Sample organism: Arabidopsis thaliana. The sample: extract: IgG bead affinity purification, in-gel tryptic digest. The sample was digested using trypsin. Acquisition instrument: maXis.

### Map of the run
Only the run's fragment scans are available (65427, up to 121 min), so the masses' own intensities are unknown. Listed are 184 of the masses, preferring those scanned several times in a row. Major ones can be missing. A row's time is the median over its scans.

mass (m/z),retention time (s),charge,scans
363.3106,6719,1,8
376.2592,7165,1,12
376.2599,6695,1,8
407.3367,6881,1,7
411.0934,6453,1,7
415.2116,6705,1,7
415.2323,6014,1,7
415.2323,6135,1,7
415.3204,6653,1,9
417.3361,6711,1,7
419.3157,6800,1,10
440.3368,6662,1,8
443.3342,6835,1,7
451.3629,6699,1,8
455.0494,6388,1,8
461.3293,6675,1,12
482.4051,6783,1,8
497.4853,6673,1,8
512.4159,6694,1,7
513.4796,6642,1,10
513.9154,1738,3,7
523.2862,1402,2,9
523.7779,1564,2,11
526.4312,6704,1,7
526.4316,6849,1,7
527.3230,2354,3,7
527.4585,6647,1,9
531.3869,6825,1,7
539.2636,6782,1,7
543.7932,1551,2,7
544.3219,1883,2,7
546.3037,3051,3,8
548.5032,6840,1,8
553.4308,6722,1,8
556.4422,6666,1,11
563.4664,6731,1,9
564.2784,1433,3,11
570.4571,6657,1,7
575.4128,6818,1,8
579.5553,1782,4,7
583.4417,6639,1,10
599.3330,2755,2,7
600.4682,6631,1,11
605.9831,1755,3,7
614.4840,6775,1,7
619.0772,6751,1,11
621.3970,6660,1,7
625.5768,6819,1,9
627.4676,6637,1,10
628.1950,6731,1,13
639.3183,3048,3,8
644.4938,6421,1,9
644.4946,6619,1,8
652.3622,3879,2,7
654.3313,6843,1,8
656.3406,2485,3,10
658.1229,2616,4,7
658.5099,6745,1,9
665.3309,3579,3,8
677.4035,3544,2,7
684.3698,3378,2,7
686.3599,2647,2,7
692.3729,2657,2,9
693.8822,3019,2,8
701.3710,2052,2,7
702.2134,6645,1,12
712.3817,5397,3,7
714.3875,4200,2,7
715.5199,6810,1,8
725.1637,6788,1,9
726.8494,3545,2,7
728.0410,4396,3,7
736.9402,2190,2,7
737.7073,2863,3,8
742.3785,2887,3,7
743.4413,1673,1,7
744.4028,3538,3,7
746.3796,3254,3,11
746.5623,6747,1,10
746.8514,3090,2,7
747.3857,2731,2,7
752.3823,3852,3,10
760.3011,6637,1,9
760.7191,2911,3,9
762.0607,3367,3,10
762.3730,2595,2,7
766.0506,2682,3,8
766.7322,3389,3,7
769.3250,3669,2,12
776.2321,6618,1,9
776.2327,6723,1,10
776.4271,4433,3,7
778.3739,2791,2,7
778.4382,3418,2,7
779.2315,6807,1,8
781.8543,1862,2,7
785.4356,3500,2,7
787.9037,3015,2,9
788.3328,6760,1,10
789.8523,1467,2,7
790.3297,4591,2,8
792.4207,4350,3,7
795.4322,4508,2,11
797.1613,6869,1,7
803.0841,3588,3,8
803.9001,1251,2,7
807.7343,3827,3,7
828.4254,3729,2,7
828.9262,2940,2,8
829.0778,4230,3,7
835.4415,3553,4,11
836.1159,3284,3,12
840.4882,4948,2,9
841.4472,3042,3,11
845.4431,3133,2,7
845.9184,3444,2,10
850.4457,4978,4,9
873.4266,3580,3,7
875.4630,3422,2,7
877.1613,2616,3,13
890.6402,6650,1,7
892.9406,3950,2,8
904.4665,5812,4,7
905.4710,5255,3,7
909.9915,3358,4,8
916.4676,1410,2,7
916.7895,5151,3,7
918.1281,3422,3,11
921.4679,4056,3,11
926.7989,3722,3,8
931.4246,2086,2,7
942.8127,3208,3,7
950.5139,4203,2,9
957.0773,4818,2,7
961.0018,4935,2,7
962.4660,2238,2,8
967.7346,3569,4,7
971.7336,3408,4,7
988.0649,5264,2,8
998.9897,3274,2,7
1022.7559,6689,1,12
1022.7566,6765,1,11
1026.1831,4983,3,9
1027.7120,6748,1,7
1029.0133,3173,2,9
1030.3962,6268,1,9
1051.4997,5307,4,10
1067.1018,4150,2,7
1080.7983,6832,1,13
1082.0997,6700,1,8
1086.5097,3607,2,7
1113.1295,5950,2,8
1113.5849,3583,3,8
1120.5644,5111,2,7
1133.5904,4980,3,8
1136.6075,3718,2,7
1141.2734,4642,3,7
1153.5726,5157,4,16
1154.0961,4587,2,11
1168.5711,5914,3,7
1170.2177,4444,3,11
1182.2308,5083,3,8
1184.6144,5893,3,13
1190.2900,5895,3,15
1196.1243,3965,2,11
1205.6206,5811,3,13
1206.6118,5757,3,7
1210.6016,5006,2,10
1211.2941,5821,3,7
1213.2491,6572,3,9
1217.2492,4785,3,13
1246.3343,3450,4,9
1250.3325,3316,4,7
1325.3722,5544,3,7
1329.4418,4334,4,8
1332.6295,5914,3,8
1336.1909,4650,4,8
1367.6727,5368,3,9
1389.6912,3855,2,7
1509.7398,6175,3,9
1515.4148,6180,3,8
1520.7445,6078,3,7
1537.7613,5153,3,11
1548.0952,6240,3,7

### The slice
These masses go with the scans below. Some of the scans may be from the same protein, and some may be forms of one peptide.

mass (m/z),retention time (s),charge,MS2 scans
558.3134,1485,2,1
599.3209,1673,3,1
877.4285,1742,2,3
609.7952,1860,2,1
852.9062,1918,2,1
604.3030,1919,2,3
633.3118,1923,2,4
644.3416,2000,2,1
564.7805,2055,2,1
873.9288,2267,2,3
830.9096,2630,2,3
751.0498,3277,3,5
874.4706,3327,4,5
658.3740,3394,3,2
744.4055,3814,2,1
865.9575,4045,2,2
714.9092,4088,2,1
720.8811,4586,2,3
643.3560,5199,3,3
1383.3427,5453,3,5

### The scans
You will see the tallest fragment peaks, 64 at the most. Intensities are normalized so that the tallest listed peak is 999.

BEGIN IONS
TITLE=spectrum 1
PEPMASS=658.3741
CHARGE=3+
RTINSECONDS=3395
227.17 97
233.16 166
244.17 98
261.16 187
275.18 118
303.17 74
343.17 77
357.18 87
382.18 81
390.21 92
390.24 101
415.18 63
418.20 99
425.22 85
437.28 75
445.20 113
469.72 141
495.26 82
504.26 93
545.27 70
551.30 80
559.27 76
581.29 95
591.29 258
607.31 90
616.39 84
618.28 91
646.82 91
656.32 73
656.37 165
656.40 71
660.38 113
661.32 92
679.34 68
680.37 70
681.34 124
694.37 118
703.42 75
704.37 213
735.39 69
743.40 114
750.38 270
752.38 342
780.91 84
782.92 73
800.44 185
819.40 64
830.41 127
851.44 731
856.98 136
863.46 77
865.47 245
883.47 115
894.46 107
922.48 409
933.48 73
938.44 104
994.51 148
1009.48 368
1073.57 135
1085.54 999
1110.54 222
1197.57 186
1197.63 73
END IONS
Fragment assignments:
244.17 y2
616.39 y5
703.42 y6
800.44 y14++
856.98 y15++
261.16 b2
735.39 y13-NH3++
233.16 a2
Leading candidate: FLILQGEVEQISLMKPK (confidence 0.90)

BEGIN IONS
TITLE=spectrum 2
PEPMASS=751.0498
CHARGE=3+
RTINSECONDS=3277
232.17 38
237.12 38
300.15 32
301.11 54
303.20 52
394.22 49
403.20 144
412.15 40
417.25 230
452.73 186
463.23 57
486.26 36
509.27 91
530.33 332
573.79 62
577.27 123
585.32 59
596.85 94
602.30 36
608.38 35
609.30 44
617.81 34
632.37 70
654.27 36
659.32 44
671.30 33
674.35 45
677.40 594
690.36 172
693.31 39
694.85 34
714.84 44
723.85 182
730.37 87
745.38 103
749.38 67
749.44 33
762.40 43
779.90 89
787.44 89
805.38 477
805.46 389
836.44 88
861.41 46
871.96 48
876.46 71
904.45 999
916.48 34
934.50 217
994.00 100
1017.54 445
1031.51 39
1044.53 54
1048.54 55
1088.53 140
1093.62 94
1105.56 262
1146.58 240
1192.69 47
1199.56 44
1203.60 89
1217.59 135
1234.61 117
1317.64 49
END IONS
Fragment assignments: no ion series assigned
Leading candidate: not identified

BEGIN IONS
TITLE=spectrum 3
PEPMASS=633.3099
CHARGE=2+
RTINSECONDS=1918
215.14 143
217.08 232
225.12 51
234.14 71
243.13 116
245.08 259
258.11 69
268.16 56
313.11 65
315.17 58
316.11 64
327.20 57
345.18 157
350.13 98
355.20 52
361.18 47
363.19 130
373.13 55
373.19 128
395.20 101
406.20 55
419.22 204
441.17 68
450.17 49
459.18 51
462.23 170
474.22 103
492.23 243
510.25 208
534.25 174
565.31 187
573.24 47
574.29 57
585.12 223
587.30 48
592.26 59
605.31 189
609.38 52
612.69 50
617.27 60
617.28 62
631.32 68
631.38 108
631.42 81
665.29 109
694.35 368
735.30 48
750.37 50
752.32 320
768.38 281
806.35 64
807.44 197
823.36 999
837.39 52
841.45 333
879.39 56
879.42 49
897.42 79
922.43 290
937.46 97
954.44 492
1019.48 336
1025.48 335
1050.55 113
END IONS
Fragment assignments:
395.20 y3
565.31 y5
694.35 y6
807.44 y7
217.08 b2
459.18 b4
313.11 b3-H2O
441.17 b4-H2O
Leading candidate: ESNQIEGIYGR (confidence 0.90)

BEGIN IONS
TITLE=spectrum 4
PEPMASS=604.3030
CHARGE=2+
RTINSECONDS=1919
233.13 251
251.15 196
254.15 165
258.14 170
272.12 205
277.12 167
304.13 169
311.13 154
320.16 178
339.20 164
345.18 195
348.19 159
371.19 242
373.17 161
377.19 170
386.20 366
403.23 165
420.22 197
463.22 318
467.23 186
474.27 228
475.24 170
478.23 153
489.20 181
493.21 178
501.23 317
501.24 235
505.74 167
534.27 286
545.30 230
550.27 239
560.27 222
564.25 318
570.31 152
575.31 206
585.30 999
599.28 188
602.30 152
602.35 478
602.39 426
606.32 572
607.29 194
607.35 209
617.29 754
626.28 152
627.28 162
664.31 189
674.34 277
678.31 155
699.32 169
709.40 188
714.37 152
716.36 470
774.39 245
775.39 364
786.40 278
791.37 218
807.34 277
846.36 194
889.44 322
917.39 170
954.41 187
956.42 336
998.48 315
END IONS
Fragment assignments:
348.19 y4
463.22 y5
560.27 y6
617.29 y7
716.36 y8
272.12 y6-NH3++
599.28 y7-H2O
699.32 y8-NH3
304.13 b3-H2O
Leading candidate: SFSAVVGPN[+0.9840]GSGK (confidence 0.55)

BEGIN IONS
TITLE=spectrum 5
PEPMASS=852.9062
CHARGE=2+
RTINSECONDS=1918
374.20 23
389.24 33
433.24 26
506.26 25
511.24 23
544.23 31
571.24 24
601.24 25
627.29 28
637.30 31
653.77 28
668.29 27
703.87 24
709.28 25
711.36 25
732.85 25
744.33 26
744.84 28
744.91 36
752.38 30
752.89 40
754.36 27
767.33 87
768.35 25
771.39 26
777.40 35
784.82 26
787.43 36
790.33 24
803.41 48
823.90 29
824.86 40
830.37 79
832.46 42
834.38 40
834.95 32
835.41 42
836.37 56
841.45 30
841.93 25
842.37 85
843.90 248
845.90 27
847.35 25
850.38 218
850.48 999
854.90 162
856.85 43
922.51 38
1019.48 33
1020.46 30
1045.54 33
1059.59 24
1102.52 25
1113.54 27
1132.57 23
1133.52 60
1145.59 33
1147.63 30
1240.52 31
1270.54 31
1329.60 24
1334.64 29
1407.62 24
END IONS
Fragment assignments:
389.24 y3
803.41 y6
1019.48 y8
1133.52 y9
843.90 prec-H2O++
Leading candidate: EIESLNSEHNYLEK (confidence 0.90)

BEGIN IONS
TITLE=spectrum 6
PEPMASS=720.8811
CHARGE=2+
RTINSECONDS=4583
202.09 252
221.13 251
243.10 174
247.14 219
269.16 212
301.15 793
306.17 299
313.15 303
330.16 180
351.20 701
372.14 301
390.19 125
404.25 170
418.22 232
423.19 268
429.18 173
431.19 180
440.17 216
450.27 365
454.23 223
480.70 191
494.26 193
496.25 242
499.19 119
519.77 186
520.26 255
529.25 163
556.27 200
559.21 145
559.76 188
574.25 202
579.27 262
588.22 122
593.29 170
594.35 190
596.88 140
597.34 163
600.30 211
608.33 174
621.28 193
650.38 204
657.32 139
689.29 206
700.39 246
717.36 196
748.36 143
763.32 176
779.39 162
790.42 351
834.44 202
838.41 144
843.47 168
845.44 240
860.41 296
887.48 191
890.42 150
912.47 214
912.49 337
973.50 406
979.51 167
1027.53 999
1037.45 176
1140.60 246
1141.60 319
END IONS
Fragment assignments:
351.20 y3
450.27 y4
597.34 y5
912.49 y8
1027.53 y9
1140.60 y10
202.09 b2
301.15 b3
600.30 b6
973.50 b9-H2O
431.19 internal IDAM
1141.60 y10 iso1
Leading candidate: SNVIDAMLFVFGK (confidence 0.99)

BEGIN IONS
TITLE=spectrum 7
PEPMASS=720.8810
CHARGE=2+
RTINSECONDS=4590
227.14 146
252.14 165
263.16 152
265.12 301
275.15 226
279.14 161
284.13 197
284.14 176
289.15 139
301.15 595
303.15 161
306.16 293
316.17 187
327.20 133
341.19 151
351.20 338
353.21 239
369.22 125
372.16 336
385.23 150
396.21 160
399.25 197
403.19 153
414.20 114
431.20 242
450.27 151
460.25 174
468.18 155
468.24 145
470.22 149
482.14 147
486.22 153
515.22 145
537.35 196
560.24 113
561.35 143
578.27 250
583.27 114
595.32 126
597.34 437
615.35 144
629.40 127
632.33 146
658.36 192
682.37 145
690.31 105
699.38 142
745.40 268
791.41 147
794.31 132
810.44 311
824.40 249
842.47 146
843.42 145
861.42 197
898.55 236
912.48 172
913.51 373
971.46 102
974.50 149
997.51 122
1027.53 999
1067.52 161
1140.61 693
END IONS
The same precursor as scan 6 and at about the same time. The peaks in common include that scan's b3, y3, y4, y5, y9 and y10.
Fragment assignments:
351.20 y3
450.27 y4
597.34 y5
1027.53 y9
1140.61 y10
301.15 b3
284.13 b3-NH3
583.27 b6-NH3
316.17 internal AML
327.20 internal NVI
431.20 internal IDAM
Leading candidate: SNVIDAMLFVFGK (confidence 0.99)

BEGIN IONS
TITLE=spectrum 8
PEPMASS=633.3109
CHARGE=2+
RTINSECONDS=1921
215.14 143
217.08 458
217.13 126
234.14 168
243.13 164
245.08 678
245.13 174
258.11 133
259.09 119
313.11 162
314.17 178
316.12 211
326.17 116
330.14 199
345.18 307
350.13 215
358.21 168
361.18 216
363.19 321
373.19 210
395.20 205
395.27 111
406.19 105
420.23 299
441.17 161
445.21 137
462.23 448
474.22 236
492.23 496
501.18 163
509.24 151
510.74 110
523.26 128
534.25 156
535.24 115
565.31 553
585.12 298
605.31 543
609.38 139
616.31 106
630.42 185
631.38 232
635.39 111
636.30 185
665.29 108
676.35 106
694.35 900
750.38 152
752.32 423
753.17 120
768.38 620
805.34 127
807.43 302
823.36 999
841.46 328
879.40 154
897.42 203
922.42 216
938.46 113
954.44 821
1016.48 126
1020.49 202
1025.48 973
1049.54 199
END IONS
The same precursor as scan 3 and at about the same time. Recurring here: scan 3's b2, y3, y5, y6 and y7.
Fragment assignments:
395.20 y3
565.31 y5
694.35 y6
807.43 y7
1049.54 y9
217.08 b2
676.35 y6-H2O
313.11 b3-H2O
441.17 b4-H2O
1016.48 b9-H2O
Leading candidate: ESNQIEGIYGR (confidence 0.99)

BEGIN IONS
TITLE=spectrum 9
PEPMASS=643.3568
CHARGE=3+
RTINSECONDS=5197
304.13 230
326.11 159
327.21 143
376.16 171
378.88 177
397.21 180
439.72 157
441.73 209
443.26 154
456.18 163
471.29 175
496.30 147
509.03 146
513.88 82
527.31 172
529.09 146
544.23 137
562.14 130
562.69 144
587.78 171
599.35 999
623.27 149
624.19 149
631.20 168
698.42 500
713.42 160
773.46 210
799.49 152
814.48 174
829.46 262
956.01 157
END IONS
Fragment assignments: no ion series assigned
Leading candidate: unidentified

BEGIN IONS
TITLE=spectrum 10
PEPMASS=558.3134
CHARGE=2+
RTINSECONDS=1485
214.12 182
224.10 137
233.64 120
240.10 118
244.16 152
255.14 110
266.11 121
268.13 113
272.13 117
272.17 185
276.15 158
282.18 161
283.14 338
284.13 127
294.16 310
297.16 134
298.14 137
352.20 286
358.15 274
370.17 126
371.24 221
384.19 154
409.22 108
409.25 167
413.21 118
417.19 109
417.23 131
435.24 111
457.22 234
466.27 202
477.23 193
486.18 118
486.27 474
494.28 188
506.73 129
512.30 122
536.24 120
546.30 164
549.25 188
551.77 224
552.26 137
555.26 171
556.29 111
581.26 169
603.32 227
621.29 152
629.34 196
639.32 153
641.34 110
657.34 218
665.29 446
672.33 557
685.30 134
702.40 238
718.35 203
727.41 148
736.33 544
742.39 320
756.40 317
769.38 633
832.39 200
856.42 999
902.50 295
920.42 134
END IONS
Fragment assignments:
409.25 y3
546.30 y4
603.32 y5
702.40 y6
902.50 y8
214.12 b2
283.14 b3-H2O
284.13 b3-NH3
Leading candidate: NVSIVGHYVK (confidence 0.90)

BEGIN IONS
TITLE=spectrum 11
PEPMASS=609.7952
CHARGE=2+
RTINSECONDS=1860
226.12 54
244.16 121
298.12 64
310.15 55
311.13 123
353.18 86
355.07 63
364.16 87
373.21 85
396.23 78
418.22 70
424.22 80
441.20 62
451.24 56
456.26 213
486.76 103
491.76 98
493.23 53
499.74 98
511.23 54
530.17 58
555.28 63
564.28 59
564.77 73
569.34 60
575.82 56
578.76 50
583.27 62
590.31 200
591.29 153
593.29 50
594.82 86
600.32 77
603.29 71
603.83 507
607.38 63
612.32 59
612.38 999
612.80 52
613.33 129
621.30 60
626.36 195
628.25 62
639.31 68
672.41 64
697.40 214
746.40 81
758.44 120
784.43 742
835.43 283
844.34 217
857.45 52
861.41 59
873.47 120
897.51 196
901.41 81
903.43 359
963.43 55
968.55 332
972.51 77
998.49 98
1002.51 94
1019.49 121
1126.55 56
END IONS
Fragment assignments:
244.16 y2
758.44 y7
873.47 y8
1002.51 y9
530.17 b5-H2O
844.34 b8-H2O
Leading candidate: ESEDSSNLIPK (confidence 0.90)

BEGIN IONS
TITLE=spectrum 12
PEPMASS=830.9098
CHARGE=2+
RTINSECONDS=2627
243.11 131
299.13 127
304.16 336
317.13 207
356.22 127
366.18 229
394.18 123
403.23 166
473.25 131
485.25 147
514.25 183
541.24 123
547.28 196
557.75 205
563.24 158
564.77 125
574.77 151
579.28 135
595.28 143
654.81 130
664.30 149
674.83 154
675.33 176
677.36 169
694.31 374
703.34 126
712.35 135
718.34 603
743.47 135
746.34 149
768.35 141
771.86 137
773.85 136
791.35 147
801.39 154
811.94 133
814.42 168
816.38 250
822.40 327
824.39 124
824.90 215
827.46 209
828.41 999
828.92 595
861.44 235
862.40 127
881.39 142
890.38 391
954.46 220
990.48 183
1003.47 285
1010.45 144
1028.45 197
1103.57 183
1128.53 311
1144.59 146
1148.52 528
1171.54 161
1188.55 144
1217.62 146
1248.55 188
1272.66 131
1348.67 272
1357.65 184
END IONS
Fragment assignments:
304.16 y2
547.28 y4
861.44 y7
990.48 y8
1103.57 y9
1217.62 y10
1357.65 b12
822.40 prec-NH3++
Leading candidate: DSLQNLENSLKDER (confidence 0.90)

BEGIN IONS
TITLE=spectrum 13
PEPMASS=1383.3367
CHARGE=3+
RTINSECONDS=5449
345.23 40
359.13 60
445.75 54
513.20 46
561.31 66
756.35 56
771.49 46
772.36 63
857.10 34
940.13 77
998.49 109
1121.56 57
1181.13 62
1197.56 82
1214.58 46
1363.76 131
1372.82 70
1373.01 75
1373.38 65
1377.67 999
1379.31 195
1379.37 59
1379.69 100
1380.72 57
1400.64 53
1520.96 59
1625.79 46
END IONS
Fragment assignments: no ion series assigned
Leading candidate: no reliable match

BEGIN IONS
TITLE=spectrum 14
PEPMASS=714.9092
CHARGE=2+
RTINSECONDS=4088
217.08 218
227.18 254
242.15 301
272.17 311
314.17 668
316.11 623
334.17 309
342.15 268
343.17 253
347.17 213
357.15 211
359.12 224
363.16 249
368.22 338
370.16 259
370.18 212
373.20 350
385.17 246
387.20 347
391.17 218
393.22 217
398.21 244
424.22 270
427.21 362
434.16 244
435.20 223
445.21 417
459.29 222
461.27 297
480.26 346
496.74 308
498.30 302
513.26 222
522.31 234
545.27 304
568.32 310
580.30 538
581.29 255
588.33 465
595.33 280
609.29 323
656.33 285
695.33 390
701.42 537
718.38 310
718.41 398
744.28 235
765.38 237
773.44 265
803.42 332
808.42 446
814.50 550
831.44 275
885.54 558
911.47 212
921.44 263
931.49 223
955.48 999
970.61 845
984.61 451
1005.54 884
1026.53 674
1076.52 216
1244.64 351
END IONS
Fragment assignments:
459.29 y4
701.42 y6
814.50 y7
885.54 y8
984.61 y9
314.17 b3
445.21 b4
Leading candidate: ALEMVALLEAQLK (confidence 0.99)

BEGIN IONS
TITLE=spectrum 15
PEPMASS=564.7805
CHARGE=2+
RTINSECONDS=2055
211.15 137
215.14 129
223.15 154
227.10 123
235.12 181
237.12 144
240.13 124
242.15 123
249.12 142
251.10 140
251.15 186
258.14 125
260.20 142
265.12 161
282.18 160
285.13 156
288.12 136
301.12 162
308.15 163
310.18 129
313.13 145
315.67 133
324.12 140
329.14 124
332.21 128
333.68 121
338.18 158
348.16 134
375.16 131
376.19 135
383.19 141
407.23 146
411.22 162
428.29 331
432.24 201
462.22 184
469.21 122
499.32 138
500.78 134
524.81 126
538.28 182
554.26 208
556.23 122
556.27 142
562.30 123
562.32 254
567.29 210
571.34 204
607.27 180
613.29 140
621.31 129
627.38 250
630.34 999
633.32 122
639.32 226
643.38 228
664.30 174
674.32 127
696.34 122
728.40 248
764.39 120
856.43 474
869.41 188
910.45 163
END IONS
Fragment assignments:
310.18 y2
411.22 y3
910.45 y7
348.16 b3
764.39 y6-NH3
556.27 prec-NH3++
Leading candidate: AFEIQETYK (confidence 0.90)

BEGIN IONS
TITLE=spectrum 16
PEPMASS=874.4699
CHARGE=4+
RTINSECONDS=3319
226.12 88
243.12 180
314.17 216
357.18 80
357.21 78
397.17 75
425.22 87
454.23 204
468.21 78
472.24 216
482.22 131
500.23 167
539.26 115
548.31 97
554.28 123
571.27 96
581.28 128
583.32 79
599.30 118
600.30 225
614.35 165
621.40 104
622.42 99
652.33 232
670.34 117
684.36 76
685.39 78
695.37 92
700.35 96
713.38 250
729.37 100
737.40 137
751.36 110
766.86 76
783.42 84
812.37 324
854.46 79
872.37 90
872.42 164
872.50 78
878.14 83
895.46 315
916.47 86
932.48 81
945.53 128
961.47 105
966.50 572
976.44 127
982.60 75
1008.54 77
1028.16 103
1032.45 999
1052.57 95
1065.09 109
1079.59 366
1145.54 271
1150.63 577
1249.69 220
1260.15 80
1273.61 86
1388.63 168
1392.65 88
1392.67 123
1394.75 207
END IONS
Fragment assignments: no ion series assigned
Leading candidate: no confident match
Several fragments fit a peptide of similar m/z: EAEGLVALASAQGTYLR [z=2] - b5 500.23, b6 599.30, b7 670.34, y6 737.40, b8 783.42, b9 854.46, y8 895.46, y9 966.50, y10 1079.59, y11 1150.63, y12 1249.69

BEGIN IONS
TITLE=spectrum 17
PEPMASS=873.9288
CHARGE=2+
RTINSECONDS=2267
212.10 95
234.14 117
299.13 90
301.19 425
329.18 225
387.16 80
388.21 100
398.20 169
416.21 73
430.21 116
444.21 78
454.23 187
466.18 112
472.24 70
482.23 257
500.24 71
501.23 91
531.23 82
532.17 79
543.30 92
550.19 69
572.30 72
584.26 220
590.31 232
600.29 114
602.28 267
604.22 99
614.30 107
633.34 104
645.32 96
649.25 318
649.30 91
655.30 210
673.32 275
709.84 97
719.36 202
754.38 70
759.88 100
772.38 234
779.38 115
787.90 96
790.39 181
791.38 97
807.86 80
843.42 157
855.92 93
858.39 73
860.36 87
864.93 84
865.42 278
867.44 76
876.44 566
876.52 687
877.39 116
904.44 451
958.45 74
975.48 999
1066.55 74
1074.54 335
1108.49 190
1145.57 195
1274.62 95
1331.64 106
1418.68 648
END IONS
Fragment assignments:
234.14 y2
590.31 y5
719.36 y6
790.39 y7
904.44 y8
975.48 y9
1074.54 y10
1145.57 y11
1274.62 y12
1331.64 y13
1418.68 y14
709.84 y14++
787.90 y16++
329.18 b4
416.21 b5
602.28 b7
673.32 b8
772.38 b9
843.42 b10
572.30 y5-H2O
958.45 y9-NH3
779.38 y16-NH3++
212.10 b3-H2O
398.20 b5-H2O
584.26 b7-H2O
655.30 b8-H2O
754.38 b9-H2O
301.19 a4
645.32 a8
864.93 prec-H2O++
865.42 prec-NH3++
444.21 internal NELS
Leading candidate: ATGVSGEAVANAENELSK (confidence 0.99)

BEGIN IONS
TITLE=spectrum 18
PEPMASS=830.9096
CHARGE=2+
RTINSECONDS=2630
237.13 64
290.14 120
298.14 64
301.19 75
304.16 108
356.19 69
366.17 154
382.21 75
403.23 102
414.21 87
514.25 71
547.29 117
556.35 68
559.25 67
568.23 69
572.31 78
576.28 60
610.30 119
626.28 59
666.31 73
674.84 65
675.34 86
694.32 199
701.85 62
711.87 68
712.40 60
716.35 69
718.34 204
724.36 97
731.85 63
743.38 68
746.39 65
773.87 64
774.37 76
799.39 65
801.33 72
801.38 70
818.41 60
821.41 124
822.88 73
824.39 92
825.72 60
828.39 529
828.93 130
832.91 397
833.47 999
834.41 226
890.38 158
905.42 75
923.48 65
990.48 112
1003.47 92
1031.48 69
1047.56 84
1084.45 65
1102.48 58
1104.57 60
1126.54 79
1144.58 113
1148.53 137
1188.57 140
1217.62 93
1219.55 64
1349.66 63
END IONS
Same precursor as scan 12 and at about the same time. Shared peaks include scan 12's y2, y4, y8 and y10.
Fragment assignments:
304.16 y2
547.29 y4
990.48 y8
1217.62 y10
298.14 b3-H2O
Leading candidate: DSLQNLENSLKDER (confidence 0.90)

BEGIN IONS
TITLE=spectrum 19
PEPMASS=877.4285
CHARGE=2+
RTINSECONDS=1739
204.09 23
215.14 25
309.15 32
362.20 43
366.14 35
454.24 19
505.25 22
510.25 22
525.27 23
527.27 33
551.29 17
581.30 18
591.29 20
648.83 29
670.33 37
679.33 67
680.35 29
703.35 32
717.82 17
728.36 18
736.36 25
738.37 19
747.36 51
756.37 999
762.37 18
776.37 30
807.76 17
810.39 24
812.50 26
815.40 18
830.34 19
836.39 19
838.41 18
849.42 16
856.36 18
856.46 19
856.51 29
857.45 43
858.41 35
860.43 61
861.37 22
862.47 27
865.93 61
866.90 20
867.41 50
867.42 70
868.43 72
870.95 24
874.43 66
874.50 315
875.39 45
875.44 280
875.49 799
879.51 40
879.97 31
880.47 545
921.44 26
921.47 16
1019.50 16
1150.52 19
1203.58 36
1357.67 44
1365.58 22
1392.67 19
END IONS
Fragment assignments:
362.20 y3
525.27 y4
736.36 y7
921.44 y9
1203.58 y12
1357.67 y14
679.33 y14++
756.37 y16++
551.29 b6
1392.67 b15
670.33 y14-H2O++
747.36 y16-H2O++
815.40 b9-H2O
215.14 a2
868.43 prec-H2O++
309.15 internal PGPG
Leading candidate: ELPGPGPGQGQGPGYTNK (confidence 0.90)

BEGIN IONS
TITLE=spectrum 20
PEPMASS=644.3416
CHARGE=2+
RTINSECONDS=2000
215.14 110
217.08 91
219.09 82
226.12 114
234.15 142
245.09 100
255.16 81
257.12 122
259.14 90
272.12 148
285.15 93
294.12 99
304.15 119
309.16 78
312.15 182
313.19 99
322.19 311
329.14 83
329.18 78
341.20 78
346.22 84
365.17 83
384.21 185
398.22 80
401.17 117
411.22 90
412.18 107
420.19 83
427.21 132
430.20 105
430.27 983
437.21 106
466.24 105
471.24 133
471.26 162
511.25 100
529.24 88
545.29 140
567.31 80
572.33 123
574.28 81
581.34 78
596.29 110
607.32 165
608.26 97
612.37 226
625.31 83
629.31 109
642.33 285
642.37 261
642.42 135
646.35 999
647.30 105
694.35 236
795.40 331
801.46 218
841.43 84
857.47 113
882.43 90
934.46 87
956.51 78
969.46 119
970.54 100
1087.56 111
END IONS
Fragment assignments: no ion series assigned
Leading candidate: none found

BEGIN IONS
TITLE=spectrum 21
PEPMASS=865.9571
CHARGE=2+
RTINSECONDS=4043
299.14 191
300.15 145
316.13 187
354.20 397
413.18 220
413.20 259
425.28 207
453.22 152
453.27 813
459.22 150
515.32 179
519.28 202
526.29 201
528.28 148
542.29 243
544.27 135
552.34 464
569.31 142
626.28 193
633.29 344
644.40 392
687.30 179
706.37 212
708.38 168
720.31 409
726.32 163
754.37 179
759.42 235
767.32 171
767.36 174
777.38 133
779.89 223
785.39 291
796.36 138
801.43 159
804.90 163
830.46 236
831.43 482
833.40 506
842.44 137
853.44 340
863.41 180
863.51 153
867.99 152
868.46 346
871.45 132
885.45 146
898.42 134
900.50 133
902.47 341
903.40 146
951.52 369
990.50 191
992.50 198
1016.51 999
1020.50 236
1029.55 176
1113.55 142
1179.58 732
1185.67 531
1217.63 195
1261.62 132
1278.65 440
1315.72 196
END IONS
Fragment assignments:
831.43 y7
902.47 y8
1016.51 y9
1179.58 y10
1278.65 y11
354.20 b3
453.27 b4
552.34 b5
885.45 y8-NH3
1261.62 y11-NH3
425.28 a4
316.13 internal SNN
Leading candidate: [+26.0157]-VLDVVYNASNNELVR (confidence 0.40)

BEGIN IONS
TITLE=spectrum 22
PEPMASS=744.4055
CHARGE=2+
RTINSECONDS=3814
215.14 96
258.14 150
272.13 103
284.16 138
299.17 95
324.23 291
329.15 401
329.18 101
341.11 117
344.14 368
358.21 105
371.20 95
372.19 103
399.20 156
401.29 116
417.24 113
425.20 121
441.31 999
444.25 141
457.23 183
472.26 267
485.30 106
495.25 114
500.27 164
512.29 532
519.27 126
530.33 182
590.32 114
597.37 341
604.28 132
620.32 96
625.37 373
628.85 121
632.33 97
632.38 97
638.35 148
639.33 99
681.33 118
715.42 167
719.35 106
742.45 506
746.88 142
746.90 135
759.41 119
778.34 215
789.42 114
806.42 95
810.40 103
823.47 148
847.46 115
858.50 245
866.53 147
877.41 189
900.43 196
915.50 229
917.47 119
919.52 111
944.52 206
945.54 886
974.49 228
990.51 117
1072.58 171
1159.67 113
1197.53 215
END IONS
Fragment assignments:
530.33 y4
858.50 y7
945.54 y8
1159.67 y10
329.15 b3
425.20 b4-NH3
Leading candidate: DVNLTSNLTEILR (confidence 0.90)

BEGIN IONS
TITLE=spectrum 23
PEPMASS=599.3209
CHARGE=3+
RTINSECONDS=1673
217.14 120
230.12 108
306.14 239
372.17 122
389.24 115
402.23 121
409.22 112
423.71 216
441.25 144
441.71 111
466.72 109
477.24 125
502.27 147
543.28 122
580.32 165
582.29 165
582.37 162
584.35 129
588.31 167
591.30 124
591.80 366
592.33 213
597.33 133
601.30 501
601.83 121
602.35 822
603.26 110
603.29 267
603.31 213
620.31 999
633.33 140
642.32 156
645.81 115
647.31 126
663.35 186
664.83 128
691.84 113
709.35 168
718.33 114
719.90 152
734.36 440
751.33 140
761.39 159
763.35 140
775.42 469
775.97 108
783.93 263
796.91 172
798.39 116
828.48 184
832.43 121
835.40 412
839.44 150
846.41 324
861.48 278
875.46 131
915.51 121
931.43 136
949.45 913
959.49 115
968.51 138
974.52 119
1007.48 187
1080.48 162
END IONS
Fragment assignments:
663.35 y12++
719.90 y13++
783.93 y14++
230.12 b2
584.35 b5
761.39 b13++
775.42 y14-NH3++
839.44 y15-NH3++
645.81 b11-NH3++
Leading candidate: TQQLIDEHKDVLTGAK (confidence 0.90)

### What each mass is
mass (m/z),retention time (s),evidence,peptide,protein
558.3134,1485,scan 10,NVSIVGHYVK,SMC4
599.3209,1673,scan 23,TQQLIDEHKDVLTGAK,SMC4
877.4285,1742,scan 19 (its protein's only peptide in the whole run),ELPGPGPGQGQGPGYTNK,ZFWD2 (rests on one peptide)
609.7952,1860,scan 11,ESEDSSNLIPK,SMC4
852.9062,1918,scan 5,EIESLNSEHNYLEK,SMC4
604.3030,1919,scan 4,SFSAVVGPN[+0.9840]GSGK (uncertain),"SMC4, if the peptide is right"
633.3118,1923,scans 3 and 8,ESNQIEGIYGR,a variant or close relative of SMC4
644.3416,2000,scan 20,not assigned,-
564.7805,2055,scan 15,AFEIQETYK,SMC4
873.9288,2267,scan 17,ATGVSGEAVANAENELSK,SMC4
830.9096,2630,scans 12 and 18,DSLQNLENSLKDER,SMC4
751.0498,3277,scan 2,not assigned,-
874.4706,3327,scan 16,not assigned,-
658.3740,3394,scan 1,FLILQGEVEQISLMKPK,SMC4
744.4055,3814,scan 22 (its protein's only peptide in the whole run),DVNLTSNLTEILR,At4g14310 (rests on one peptide)
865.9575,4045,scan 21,[+26.0157]-VLDVVYNASNNELVR (only a guess),"RPS8A, if the peptide is right"
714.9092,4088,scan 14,ALEMVALLEAQLK,SMC4
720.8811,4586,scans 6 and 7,SNVIDAMLFVFGK,SMC4
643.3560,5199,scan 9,not assigned,-
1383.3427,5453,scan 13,not assigned,-

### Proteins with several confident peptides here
- Scans 1, 3, 5, 6, 7, 8, 10, 11, 12, 14, 15, 17, 18 and 23: 11 peptides of Structural maintenance of chromosomes protein 4 (SMC4, Q9FJL0) or of its close relatives. Scan 4 may belong here too.